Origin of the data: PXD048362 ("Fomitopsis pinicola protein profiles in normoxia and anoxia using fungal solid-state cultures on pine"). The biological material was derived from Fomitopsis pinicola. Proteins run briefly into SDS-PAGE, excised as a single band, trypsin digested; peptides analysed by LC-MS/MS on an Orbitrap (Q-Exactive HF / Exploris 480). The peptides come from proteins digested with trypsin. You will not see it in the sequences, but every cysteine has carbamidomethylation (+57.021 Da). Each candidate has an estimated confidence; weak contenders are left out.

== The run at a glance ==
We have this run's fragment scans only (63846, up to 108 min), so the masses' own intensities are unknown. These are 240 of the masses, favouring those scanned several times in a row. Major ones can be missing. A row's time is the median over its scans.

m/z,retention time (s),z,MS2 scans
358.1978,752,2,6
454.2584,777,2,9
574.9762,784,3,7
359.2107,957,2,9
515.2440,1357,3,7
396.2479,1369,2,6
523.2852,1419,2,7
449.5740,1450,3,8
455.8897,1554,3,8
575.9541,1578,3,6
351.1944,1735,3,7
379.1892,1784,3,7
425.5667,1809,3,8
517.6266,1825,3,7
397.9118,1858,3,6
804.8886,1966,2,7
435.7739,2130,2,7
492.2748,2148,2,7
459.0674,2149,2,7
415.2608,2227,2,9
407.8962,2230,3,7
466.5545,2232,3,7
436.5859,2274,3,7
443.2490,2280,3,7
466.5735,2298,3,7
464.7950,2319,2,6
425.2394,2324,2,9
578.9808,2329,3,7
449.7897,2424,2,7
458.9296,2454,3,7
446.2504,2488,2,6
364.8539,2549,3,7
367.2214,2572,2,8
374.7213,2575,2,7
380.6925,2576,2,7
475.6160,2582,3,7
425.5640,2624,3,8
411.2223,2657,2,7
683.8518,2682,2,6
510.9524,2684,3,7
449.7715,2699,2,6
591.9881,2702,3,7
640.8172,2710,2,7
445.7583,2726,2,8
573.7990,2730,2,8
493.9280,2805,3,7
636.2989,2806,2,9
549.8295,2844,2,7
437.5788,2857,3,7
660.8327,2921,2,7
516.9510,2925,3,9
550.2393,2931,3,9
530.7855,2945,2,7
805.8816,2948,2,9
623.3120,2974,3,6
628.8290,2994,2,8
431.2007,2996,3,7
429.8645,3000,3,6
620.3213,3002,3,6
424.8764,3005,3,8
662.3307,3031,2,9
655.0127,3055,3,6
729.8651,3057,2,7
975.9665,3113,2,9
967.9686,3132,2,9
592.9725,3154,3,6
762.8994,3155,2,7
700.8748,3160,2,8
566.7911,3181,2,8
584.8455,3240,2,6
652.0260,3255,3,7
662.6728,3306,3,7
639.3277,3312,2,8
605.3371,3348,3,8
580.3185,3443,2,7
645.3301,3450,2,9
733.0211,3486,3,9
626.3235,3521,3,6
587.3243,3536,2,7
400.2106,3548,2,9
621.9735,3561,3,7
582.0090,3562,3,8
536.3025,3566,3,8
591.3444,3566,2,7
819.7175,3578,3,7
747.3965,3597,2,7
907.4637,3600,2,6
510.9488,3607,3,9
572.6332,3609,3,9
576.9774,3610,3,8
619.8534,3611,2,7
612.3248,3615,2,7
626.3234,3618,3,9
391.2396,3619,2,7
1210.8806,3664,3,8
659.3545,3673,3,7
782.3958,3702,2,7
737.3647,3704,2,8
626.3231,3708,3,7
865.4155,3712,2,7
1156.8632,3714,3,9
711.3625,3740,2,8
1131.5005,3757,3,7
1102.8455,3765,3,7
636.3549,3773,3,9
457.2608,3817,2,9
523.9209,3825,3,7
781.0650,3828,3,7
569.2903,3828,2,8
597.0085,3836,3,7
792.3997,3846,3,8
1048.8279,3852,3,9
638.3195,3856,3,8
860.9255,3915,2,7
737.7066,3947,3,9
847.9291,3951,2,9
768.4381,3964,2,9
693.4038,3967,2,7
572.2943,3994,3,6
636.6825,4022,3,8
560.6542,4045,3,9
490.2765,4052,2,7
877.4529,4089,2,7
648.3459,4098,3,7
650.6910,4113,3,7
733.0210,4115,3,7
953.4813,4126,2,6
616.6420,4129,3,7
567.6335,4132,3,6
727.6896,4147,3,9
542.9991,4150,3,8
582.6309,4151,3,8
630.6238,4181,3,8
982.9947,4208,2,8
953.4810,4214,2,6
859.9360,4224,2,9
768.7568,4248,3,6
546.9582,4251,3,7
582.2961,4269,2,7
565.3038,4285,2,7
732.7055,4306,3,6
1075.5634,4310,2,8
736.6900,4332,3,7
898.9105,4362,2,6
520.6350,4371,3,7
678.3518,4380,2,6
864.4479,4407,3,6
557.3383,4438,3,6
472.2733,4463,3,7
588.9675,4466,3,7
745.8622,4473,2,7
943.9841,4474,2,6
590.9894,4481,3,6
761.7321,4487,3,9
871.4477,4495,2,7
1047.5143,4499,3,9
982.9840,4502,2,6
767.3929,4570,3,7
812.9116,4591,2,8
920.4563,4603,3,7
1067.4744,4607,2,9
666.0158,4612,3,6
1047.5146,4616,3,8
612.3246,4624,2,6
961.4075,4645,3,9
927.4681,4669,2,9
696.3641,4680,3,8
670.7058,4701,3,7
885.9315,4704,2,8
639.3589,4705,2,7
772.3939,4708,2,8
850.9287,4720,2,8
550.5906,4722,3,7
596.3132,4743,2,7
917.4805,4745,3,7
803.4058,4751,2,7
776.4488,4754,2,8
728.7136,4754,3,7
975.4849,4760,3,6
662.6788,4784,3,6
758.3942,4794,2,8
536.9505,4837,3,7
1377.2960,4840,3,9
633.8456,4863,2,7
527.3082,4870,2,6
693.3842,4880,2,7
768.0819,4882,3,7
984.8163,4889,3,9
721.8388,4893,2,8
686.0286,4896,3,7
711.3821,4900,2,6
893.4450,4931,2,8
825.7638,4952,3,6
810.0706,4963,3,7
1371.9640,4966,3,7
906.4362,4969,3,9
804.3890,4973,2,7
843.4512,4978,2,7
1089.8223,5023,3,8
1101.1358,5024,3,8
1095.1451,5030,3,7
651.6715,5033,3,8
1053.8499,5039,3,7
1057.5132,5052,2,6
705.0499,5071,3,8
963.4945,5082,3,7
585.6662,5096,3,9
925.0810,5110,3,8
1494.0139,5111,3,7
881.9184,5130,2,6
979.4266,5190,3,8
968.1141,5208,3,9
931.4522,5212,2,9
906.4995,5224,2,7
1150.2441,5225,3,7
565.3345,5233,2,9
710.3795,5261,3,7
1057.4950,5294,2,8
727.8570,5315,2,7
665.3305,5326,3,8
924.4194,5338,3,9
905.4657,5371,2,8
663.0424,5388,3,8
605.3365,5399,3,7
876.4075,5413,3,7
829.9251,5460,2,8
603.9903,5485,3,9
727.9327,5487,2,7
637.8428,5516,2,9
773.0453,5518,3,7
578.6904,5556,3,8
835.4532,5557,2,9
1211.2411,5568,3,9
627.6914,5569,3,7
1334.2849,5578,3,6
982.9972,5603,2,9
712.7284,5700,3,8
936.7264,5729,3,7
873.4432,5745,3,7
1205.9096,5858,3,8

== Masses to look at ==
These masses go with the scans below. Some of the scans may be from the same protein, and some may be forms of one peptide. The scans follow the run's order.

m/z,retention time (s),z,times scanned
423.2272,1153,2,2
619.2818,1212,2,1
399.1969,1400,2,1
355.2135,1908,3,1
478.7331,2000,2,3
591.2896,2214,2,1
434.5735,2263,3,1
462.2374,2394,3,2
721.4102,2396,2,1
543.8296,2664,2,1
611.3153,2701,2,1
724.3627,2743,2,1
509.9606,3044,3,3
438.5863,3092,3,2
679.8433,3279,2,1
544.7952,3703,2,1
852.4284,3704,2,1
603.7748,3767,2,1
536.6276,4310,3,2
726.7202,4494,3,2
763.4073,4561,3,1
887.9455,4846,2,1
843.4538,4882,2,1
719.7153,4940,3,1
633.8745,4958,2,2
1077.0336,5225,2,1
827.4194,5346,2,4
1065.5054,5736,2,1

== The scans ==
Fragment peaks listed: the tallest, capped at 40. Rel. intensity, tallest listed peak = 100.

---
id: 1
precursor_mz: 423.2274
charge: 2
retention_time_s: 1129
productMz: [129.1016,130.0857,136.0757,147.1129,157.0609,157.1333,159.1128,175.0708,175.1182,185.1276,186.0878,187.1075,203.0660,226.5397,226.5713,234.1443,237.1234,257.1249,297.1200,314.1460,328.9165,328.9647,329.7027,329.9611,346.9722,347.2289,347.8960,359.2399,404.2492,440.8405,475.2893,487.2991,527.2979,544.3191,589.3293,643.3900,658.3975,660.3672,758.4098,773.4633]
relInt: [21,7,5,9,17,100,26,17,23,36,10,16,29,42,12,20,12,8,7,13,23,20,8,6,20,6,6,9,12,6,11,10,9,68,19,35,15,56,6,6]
Peptide candidates:
1) SDVGQALR (99%)
Peaks accounted for:
ion	m/z
y1 +R	175.1182
y3 +AL	359.2399
y4 +Q	487.2991
y5 +G	544.3191
y6 +V	643.3900
y7 +D	758.4098
b2 +SD	203.0660
y5-17	527.2979
a2	175.0708
internal GQA	257.1249

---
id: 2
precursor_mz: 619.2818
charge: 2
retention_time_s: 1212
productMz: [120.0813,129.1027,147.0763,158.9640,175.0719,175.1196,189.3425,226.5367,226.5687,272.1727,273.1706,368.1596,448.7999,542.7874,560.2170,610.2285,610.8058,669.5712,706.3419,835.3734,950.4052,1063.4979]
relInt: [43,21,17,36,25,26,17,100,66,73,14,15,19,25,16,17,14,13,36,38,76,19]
Peptide candidates:
1) SSLDESSEVER (95%)
Peaks accounted for:
ion	m/z
y1 +R	175.1196
y6	706.3419
y7 +E	835.3734
y8 +D	950.4052
y9 +L	1063.4979
b2 +SS	175.0719
a2	147.0763

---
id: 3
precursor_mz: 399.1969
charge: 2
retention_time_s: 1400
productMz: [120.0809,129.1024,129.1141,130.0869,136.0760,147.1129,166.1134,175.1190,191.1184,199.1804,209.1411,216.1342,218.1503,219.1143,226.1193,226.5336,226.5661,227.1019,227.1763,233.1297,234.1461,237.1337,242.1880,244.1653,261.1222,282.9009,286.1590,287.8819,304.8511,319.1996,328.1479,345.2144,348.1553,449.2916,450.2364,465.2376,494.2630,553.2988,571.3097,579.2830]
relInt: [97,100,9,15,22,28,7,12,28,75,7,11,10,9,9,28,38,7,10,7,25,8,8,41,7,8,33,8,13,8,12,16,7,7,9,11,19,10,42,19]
Peptide candidates:
1) AFEMTAK (99%)
Peaks accounted for:
ion	m/z
y1 +K	147.1129
y2 +A	218.1503
y3 +T	319.1996
y4 +M	450.2364
y5 +E	579.2830
b2 +AF	219.1143
b3 +E	348.1553
y1-18	129.1024
y1-17	130.0869
a2	191.1184
F immonium	120.0809

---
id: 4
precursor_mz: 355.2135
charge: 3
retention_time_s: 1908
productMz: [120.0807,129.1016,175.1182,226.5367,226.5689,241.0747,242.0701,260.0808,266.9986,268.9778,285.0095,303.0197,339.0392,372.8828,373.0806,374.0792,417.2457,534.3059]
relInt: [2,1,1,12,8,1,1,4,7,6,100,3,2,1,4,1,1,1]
Peptide candidates:
1) IRTYLLER (90%)
Peaks accounted for:
ion	m/z
y1 +R	175.1182
y3 +LE	417.2457
b4	534.3059

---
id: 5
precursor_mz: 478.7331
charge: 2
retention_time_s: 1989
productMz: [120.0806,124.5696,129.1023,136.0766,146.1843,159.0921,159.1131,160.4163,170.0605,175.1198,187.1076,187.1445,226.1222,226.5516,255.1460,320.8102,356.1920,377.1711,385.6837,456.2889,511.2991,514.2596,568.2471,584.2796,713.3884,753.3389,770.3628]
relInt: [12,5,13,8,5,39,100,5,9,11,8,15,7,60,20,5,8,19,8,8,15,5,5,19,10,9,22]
Peptide candidates:
1) SVWNNTHV (98%)
Peaks accounted for:
ion	m/z
y2 +HV	255.1460
y3 +T	356.1920
y5 +NN	584.2796
y6 +W	770.3628
y6^2	385.6837
b2 +SV	187.1076
y6-17	753.3389
y6-17^2	377.1711
a2	159.1131
W immonium	159.0921

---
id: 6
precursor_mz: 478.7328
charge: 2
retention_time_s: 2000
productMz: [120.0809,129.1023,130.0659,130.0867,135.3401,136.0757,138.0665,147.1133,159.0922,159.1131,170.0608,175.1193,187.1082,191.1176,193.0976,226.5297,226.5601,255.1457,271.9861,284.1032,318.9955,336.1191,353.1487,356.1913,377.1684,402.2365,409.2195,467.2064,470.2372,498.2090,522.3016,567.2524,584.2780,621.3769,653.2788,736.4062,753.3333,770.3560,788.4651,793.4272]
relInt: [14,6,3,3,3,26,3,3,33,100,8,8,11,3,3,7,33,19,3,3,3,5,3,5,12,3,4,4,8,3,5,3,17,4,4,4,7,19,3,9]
The same precursor as scan 5 and at about the same time. Recurring here: scan 5's b2, y2, y3, y5 and y6.
Peptide candidates:
1) SVWNNTHV (99%)
Peaks accounted for:
ion	m/z
y2 +HV	255.1457
y3 +T	356.1913
y4 +N	470.2372
y5 +N	584.2780
y6 +W	770.3560
b2 +SV	187.1082
y5-17	567.2524
y6-17	753.3333
y6-17^2	377.1684
a2	159.1131
W immonium	159.0922

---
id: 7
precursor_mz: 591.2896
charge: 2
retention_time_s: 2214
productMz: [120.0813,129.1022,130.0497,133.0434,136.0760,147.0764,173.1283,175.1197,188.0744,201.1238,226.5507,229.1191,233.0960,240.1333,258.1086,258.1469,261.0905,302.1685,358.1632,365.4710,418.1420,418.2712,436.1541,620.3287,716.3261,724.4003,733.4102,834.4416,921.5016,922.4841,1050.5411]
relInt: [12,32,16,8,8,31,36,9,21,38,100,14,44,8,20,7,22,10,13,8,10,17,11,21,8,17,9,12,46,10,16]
Peptide candidates:
1) MESTLSDLGTK (99%)
Peaks accounted for:
ion	m/z
y4	418.2712
y6 +SD	620.3287
y7 +L	733.4102
y8 +T	834.4416
y9 +S	921.5016
y10 +E	1050.5411
b2 +ME	261.0905
y1-18	129.1022
y5-18^2	258.1469
a2	233.0960

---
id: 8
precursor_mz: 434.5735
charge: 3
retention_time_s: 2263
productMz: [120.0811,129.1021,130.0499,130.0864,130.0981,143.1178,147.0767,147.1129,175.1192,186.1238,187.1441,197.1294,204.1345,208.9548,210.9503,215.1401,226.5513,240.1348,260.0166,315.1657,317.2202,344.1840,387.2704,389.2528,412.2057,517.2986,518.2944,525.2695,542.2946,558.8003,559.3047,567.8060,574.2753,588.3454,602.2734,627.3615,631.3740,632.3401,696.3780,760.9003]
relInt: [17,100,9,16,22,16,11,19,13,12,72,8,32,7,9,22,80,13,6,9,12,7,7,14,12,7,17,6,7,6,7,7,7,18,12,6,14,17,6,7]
Peptide candidates:
1) AKDNLELELTR (90%)
Peaks accounted for:
ion	m/z
y1 +R	175.1192
y3 +LT	389.2528
y4 +E	518.2944
y5 +L	631.3740
b3 +AKD	315.1657
b5 +NL	542.2946
y3-18^2	186.1238
b5-17	525.2695

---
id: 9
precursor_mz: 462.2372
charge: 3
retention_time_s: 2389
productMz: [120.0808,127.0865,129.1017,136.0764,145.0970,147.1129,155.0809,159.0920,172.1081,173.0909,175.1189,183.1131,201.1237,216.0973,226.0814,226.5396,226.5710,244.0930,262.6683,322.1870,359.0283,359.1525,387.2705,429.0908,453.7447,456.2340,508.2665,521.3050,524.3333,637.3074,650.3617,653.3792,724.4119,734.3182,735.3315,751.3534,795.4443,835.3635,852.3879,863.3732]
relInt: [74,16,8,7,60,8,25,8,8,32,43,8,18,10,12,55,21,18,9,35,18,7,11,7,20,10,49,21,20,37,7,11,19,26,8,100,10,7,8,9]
Peptide candidates:
1) QAFDQAAEHLVR (99%)
Peaks accounted for:
ion	m/z
y1 +R	175.1189
y3 +LV	387.2705
y4 +H	524.3333
y4^2	262.6683
y5 +E	653.3792
y6 +A	724.4119
y7 +A	795.4443
y8-17^2	453.7447
a2	172.1081
prec-18^3	456.2340
F immonium	120.0808

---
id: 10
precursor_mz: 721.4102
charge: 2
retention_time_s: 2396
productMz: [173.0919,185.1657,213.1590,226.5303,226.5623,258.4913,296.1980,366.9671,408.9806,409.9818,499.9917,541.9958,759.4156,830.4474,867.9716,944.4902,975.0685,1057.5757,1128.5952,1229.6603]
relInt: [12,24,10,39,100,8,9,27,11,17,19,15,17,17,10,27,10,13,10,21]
Peptide candidates:
1) IVTALNAQQATGVR (90%)
Peaks accounted for:
ion	m/z
y7	759.4156
y8 +A	830.4474
y9 +N	944.4902
y10 +L	1057.5757
y12 +TA	1229.6603
b2 +IV	213.1590
b3-18	296.1980
a2	185.1657

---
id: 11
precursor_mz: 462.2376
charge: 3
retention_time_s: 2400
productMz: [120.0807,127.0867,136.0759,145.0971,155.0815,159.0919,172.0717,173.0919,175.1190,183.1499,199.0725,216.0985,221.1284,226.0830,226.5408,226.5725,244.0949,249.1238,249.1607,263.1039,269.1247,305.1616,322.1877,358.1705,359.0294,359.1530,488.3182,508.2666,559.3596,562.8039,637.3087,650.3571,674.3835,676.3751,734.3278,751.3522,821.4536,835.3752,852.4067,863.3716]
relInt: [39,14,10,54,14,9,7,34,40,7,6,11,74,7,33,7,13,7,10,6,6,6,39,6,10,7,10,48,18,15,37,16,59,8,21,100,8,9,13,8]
Peptide candidates:
1) QAFDQAAEHLVR (60%)
Peaks accounted for:
ion	m/z
y1 +R	175.1190
F immonium	120.0807
Likely interfering peptide: TFDATVIR, 2+, precursor 461.75. Ions: b2 249.1238, y4 488.3182, y5 559.3596, y6 674.3835, y7 821.4536

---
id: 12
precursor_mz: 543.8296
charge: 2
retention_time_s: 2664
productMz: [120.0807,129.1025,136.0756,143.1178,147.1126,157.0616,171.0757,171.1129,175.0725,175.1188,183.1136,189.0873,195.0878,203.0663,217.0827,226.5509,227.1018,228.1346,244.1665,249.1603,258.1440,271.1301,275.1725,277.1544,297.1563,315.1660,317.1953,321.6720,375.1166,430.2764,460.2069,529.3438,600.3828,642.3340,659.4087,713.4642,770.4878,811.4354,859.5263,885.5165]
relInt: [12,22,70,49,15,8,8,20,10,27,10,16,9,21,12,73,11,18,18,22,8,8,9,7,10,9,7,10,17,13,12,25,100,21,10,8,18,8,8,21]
Peptide candidates:
1) LNSLATVIQK (90%)
Peaks accounted for:
ion	m/z
y1 +K	147.1126
y2 +Q	275.1725
y6	659.4087
y8 +SL	859.5263
b2 +LN	228.1346
b3 +S	315.1660
y1-18	129.1025
y2-17	258.1440
b3-18	297.1563
Likely interfering peptide: SDDGIAVIAAR, 2+, precursor 544.29. Ions: y1 175.1188, b2 203.0663, y3 317.1953, b4 375.1166, y4 430.2764, y5 529.3438, y6 600.3828, y7 713.4642, y8 770.4878, y9 885.5165

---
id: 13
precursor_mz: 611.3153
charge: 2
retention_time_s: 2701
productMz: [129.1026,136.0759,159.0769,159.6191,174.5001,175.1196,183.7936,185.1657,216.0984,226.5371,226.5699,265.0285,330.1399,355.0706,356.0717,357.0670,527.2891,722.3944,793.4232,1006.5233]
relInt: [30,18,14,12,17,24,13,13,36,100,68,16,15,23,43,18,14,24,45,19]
Peptide candidates:
1) TNNVAAFSIER (99%)
Peaks accounted for:
ion	m/z
y1 +R	175.1196
y6	722.3944
y7 +A	793.4232
y9 +NV	1006.5233
b2 +TN	216.0984
b3 +N	330.1399

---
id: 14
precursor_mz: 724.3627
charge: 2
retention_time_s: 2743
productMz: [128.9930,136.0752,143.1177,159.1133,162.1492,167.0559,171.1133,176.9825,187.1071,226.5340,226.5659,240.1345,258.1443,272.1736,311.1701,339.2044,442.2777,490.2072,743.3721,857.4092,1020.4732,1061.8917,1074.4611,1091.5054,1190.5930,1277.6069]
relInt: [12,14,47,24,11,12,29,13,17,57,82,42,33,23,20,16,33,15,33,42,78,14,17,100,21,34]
Peptide candidates:
1) AVSVAYNGEDGLPR (99%)
Peaks accounted for:
ion	m/z
y2 +PR	272.1736
y4 +GL	442.2777
y7 +GED	743.3721
y8 +N	857.4092
y9 +Y	1020.4732
y10 +A	1091.5054
y11 +V	1190.5930
y12 +S	1277.6069
b2 +AV	171.1133
b3 +S	258.1443
b3-18	240.1345
b4-18	339.2044
a2	143.1177
internal VS-28	159.1133
internal VS	187.1071
Y immonium	136.0752

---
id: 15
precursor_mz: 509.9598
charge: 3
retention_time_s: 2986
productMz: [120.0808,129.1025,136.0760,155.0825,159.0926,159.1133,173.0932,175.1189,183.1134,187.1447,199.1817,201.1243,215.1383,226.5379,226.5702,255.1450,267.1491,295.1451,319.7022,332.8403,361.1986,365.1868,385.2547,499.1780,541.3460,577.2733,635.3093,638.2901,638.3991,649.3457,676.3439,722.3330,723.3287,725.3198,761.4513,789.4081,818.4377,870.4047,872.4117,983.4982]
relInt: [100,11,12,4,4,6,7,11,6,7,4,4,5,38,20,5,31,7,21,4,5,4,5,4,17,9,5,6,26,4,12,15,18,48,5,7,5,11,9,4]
Peptide candidates:
1) QRYEVLTPGVIPR (99%)
Peaks accounted for:
ion	m/z
y1 +R	175.1189
y3 +IP	385.2547
y5 +GV	541.3460
y6 +P	638.3991
y6^2	319.7022
b4	577.2733
b5 +V	676.3439
y2-17	255.1450
Y immonium	136.0760

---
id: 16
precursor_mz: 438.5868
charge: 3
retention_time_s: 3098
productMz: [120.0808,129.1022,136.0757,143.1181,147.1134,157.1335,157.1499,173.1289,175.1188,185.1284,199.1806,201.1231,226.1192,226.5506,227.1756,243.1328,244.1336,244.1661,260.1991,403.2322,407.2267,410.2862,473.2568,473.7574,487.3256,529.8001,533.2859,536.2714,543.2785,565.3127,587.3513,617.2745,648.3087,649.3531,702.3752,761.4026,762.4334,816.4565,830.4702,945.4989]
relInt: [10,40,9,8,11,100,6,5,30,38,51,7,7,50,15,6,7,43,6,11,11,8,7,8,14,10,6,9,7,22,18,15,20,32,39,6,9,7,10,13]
Peptide candidates:
1) ALAIDKDALLDR (99%)
Peaks accounted for:
ion	m/z
y1 +R	175.1188
y3 +LD	403.2322
y5 +AL	587.3513
y6 +D	702.3752
y7 +K	830.4702
y8 +D	945.4989
y8^2	473.2568
y9^2 +I	529.8001
y10^2 +A	565.3127
b2 +AL	185.1284
y7-17^2	407.2267
a2	157.1335
internal LL-28	199.1806
internal LL	227.1756
y8^2 M+1	473.7574

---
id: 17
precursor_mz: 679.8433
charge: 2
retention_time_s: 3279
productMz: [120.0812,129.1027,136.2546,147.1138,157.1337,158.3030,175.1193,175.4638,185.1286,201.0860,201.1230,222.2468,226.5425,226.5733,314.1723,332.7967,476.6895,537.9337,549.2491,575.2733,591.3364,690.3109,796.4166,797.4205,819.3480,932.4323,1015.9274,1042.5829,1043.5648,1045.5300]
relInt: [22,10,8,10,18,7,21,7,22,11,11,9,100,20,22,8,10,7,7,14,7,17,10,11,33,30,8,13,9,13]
Peptide candidates:
1) LAELLEDEAEAR (99%)
Peaks accounted for:
ion	m/z
y1 +R	175.1193
y5	575.2733
y6 +D	690.3109
y7 +E	819.3480
y8 +L	932.4323
y9 +L	1045.5300
b2 +LA	185.1286
b3 +E	314.1723
a2	157.1337

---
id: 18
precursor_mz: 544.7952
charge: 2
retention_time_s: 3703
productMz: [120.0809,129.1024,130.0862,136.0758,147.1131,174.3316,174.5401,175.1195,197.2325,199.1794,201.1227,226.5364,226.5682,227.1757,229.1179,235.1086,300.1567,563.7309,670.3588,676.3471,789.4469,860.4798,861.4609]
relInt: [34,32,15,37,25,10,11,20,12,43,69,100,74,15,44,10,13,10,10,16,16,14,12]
Peptide candidates:
1) DLALDVDVTK (90%)
Peaks accounted for:
ion	m/z
y1 +K	147.1131
y6	676.3471
y7 +L	789.4469
y8 +A	860.4798
b2 +DL	229.1179
b3 +A	300.1567
y1-18	129.1024
y1-17	130.0862
a2	201.1227

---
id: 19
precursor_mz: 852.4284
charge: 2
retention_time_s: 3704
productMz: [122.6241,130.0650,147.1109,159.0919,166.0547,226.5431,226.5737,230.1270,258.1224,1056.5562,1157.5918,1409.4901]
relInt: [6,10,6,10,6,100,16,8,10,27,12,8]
Peptide candidates:
1) WASTTTPEAIDAEIAK (90%)
Peaks accounted for:
ion	m/z
y1 +K	147.1109
y10	1056.5562
y11 +T	1157.5918
b2 +WA	258.1224
a2	230.1270
W immonium	159.0919

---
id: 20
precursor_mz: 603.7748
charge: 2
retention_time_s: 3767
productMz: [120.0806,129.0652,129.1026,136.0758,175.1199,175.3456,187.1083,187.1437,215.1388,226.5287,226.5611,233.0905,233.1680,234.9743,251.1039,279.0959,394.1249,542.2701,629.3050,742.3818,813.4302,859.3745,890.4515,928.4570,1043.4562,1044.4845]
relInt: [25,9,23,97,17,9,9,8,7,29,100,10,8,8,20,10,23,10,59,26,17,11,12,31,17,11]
Peptide candidates:
1) YDDAISGYFR (99%)
Peaks accounted for:
ion	m/z
y1 +R	175.1199
y4 +GYF	542.2701
y5 +S	629.3050
y6 +I	742.3818
y7 +A	813.4302
y8 +D	928.4570
b2 +YD	279.0959
b3 +D	394.1249
a2	251.1039
F immonium	120.0806
Y immonium	136.0758

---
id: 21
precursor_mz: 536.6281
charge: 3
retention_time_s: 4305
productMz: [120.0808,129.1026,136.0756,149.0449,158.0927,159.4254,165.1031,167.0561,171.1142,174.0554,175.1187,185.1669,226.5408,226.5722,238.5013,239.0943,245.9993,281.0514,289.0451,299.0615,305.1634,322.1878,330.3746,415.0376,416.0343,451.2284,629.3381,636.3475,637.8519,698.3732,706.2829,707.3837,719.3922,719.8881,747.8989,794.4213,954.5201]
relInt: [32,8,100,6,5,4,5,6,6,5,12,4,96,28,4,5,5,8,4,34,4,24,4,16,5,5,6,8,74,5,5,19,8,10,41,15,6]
Peptide candidates:
1) LGYPNRLPFVEFR (99%)
Peaks accounted for:
ion	m/z
y1 +R	175.1187
y2 +F	322.1878
y3 +E	451.2284
y6 +PFV	794.4213
y10^2	637.8519
y11^2 +Y	719.3922
y12^2 +G	747.8989
b2 +LG	171.1142
y1-17	158.0927
y2-17	305.1634
y10-17^2	629.3381
F immonium	120.0808
Y immonium	136.0756
y11^2 M+1	719.8881

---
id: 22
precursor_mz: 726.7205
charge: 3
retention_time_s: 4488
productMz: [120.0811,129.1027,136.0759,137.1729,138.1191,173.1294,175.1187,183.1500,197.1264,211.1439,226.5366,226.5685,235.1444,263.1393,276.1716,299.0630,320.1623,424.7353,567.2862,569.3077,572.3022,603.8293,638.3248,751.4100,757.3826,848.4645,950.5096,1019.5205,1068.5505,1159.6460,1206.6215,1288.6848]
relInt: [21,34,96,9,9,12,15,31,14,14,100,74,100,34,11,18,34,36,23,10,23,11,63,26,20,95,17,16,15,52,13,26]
Peptide candidates:
1) VYGVDDLKEPLTPLASAYAR (90%)
Peaks accounted for:
ion	m/z
y1 +R	175.1187
y5	567.2862
y6 +A	638.3248
y7 +L	751.4100
y8 +P	848.4645
y8^2	424.7353
y11 +PLT	1159.6460
y12 +E	1288.6848
b2 +VY	263.1393
b3 +G	320.1623
a2	235.1444
internal PL-28	183.1500
internal PL	211.1439
Y immonium	136.0759

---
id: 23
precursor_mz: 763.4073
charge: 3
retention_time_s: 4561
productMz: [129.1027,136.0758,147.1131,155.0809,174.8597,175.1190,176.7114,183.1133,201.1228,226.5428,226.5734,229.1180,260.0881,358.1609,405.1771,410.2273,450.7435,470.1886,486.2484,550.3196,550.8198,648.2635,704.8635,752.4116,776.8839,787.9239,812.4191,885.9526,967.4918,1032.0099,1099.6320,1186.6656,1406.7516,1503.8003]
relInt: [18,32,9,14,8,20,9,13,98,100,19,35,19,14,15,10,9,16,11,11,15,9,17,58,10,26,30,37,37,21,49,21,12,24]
Peptide candidates:
1) EVSDGIIAPGYSPEALDVLSKK (90%)
Peaks accounted for:
ion	m/z
y1 +K	147.1131
y10	1099.6320
y10^2	550.3196
y11 +S	1186.6656
y13 +GY	1406.7516
y14 +P	1503.8003
y14^2	752.4116
y15^2 +A	787.9239
b2 +EV	229.1180
y1-18	129.1027
b5-18	470.1886
a2	201.1228
internal PG	155.0809
internal SDG	260.0881
internal PGYS	405.1771
Y immonium	136.0758

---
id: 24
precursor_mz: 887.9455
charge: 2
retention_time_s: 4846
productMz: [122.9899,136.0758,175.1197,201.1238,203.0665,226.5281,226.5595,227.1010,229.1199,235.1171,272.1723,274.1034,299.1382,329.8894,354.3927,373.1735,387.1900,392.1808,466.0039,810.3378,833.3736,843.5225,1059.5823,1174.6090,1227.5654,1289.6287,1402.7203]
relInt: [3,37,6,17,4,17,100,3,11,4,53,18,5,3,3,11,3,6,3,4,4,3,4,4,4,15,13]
Peptide candidates:
1) SDAVIDDTDAALQLATR (90%)
Peaks accounted for:
ion	m/z
y1 +R	175.1197
y10	1059.5823
y11 +D	1174.6090
y12 +D	1289.6287
y13 +I	1402.7203
b2 +SD	203.0665
b3 +A	274.1034
b4 +V	373.1735

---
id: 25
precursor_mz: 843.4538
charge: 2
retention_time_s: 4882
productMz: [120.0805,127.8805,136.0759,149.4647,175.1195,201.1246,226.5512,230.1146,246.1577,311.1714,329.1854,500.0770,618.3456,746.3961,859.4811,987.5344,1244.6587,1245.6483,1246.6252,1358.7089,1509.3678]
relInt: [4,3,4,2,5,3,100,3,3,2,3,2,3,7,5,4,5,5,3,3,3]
Peptide candidates:
1) VTQLEQQLQQMIAR (99%)
Peaks accounted for:
ion	m/z
y1 +R	175.1195
y2 +A	246.1577
y5 +QMI	618.3456
y6 +Q	746.3961
y7 +L	859.4811
y8 +Q	987.5344
y10 +EQ	1244.6587
b2 +VT	201.1246
b3 +Q	329.1854
b3-18	311.1714

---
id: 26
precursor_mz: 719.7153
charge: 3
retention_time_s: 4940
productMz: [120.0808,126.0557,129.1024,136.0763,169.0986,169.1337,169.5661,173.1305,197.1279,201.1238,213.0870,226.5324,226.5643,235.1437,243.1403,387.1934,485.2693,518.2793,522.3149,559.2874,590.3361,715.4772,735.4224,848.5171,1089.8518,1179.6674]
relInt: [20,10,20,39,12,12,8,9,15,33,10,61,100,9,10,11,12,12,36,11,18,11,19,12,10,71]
Peptide candidates:
1) EVSGLETYVPAYLNVPHLR (60%)
Peaks accounted for:
ion	m/z
y4	522.3149
y6 +NV	735.4224
y7 +L	848.5171
y10 +PAY	1179.6674
y10^2	590.3361
a2	201.1238
internal PAYLN	559.2874
Y immonium	136.0763

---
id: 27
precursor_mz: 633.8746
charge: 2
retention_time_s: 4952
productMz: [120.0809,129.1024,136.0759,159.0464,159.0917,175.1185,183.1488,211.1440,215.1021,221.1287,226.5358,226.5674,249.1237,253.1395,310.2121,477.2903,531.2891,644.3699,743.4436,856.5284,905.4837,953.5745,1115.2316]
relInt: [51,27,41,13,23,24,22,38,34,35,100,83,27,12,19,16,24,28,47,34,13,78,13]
Peptide candidates:
1) VDVPLVLDQLR (99%)
Peaks accounted for:
ion	m/z
y1 +R	175.1185
y4 +DQL	531.2891
y5 +L	644.3699
y6 +V	743.4436
y7 +L	856.5284
y8 +P	953.5745
y8^2	477.2903
b2 +VD	215.1021
internal VPL	310.2121

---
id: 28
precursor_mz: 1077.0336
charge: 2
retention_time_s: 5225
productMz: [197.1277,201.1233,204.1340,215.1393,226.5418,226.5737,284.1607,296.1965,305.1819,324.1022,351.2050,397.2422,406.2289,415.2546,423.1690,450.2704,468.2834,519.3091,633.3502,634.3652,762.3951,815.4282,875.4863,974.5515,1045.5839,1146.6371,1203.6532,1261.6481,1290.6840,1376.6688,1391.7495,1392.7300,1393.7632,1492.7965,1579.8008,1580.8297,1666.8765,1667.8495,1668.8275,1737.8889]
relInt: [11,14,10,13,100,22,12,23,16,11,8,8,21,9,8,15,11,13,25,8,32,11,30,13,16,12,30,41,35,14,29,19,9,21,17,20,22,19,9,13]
Peptide candidates:
1) YCVLQIDPSYVPEAIETR (90%)
Peaks accounted for:
ion	m/z
y7	815.4282
y11	1261.6481
y12 +D	1376.6688
b2 +YC	324.1022
b3 +V	423.1690
Likely interfering peptide: LTVTASSTTSGTAVIENLTTGK, 2+, precursor 1076.57. Ions: y2 204.1340, b2 215.1393, y3 305.1819, y4 406.2289, b4 415.2546, y8 875.4863, y9 974.5515, y11 1146.6371, y14 1391.7495, y15 1492.7965, y18 1737.8889

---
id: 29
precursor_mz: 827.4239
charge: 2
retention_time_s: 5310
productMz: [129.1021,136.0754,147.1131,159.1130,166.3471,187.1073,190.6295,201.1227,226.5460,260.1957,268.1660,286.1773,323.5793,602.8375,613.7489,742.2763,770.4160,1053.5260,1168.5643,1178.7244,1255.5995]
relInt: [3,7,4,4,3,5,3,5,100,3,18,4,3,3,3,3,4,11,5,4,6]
Peptide candidates:
1) VSVLSDPADYAEFLK (99%)
Peaks accounted for:
ion	m/z
y1 +K	147.1131
y2 +L	260.1957
y6	770.4160
y9 +PAD	1053.5260
y10 +D	1168.5643
y11 +S	1255.5995
b2 +VS	187.1073
b3 +V	286.1773
y1-18	129.1021
b3-18	268.1660
a2	159.1130
Y immonium	136.0754

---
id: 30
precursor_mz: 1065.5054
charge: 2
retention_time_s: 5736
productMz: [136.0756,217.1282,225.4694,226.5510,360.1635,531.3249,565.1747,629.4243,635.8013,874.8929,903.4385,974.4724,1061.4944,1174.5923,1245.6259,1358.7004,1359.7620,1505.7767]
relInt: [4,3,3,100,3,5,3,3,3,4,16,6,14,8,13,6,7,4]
Peptide candidates:
1) MSSFGDFIALSAPCDLATAR (90%)
Peaks accounted for:
ion	m/z
y5	531.3249
y8 +PCD	903.4385
y9 +A	974.4724
y10 +S	1061.4944
y11 +L	1174.5923
y12 +A	1245.6259
y13 +I	1358.7004
y14 +F	1505.7767

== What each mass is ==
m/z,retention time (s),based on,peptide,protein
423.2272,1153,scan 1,SDVGQALR,MGS-like domain-containing protein (S8ECN6)
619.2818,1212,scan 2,SSLDESSEVER,Myosin 5 (S8DW45)
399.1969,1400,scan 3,AFEMTAK,MGS-like domain-containing protein (S8ECN6)
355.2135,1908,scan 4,IRTYLLER,Myosin 5 (S8DW45)
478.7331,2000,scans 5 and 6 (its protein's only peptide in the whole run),SVWNNTHV,Beta-mannosidase Ig-fold domain-containing protein (A0A165P7L9) (rests on one peptide)
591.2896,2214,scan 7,MESTLSDLGTK,Nonmuscle myosin heavy chain b (A0A165LNU6)
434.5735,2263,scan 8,AKDNLELELTR,Nonmuscle myosin heavy chain b (A0A165LNU6)
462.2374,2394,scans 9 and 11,QAFDQAAEHLVR,Nonmuscle myosin heavy chain b (A0A165LNU6)
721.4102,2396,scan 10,IVTALNAQQATGVR,Myosin 5 (S8DW45)
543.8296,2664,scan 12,LNSLATVIQK,Myosin 5 (S8DW45)
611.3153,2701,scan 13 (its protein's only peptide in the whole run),TNNVAAFSIER,Peptidase S9 prolyl oligopeptidase catalytic domain-containing protein (S8EA37) (rests on one peptide)
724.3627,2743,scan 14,AVSVAYNGEDGLPR,Myosin 5 (S8DW45)
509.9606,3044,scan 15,QRYEVLTPGVIPR,Nonmuscle myosin heavy chain b (A0A165LNU6)
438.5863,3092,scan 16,ALAIDKDALLDR,Nonmuscle myosin heavy chain b (A0A165LNU6)
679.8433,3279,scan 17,LAELLEDEAEAR,Nonmuscle myosin heavy chain b (A0A165LNU6)
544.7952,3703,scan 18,DLALDVDVTK,Myosin 5 (S8DW45)
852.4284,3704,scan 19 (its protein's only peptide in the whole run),WASTTTPEAIDAEIAK,Glutathione peroxidase (S8FTB2) (rests on one peptide)
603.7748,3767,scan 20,YDDAISGYFR,MGS-like domain-containing protein (S8ECN6)
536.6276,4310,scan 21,LGYPNRLPFVEFR,Nonmuscle myosin heavy chain b (A0A165LNU6)
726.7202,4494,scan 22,VYGVDDLKEPLTPLASAYAR,MGS-like domain-containing protein (S8ECN6)
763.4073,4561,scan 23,EVSDGIIAPGYSPEALDVLSKK,MGS-like domain-containing protein (S8ECN6)
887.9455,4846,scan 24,SDAVIDDTDAALQLATR,Myosin 5 (S8DW45)
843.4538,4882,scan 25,VTQLEQQLQQMIAR,Myosin 5 (S8DW45)
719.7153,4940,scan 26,EVSGLETYVPAYLNVPHLR (uncertain),"Myosin 5 (S8DW45), if the peptide is right"
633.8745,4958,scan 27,VDVPLVLDQLR,Nonmuscle myosin heavy chain b (A0A165LNU6)
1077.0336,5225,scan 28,YCVLQIDPSYVPEAIETR,MGS-like domain-containing protein (S8ECN6)
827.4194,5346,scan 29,VSVLSDPADYAEFLK,MGS-like domain-containing protein (S8ECN6)
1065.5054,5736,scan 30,MSSFGDFIALSAPCDLATAR,MGS-like domain-containing protein (S8ECN6)

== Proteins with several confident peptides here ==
- Scans 1, 3, 20, 22, 23, 28, 29 and 30: 8 peptides of MGS-like domain-containing protein (FOMPIDRAFT_1060110, S8ECN6, Fomitopsis schrenkii). These scans cover residues 141-155, 162-169, 176-192, 294-313, 320-339, 344-365 and 370-387 of its 602 residues.
- Scans 2, 4, 10, 12, 14, 18, 24 and 25: 8 peptides of Myosin 5 (FOMPIDRAFT_100965, S8DW45, Fomitopsis schrenkii). These scans cover residues 201-211, 256-263, 293-302, 365-381, 406-419, 818-827, 1002-1015 and 1206-1219 of its 1633 residues. Scan 26 may belong here too.
- Scans 7, 8, 9, 15, 16, 17, 21 and 27: 8 peptides of Nonmuscle myosin heavy chain b (DAEQUDRAFT_732373, A0A165LNU6, Daedalea quercina). These scans cover residues 727-737, 750-775, 938-949, 994-1005, 1066-1076, 1536-1546 and 1743-1754 of its 2340 residues. Scan 11 may belong here too.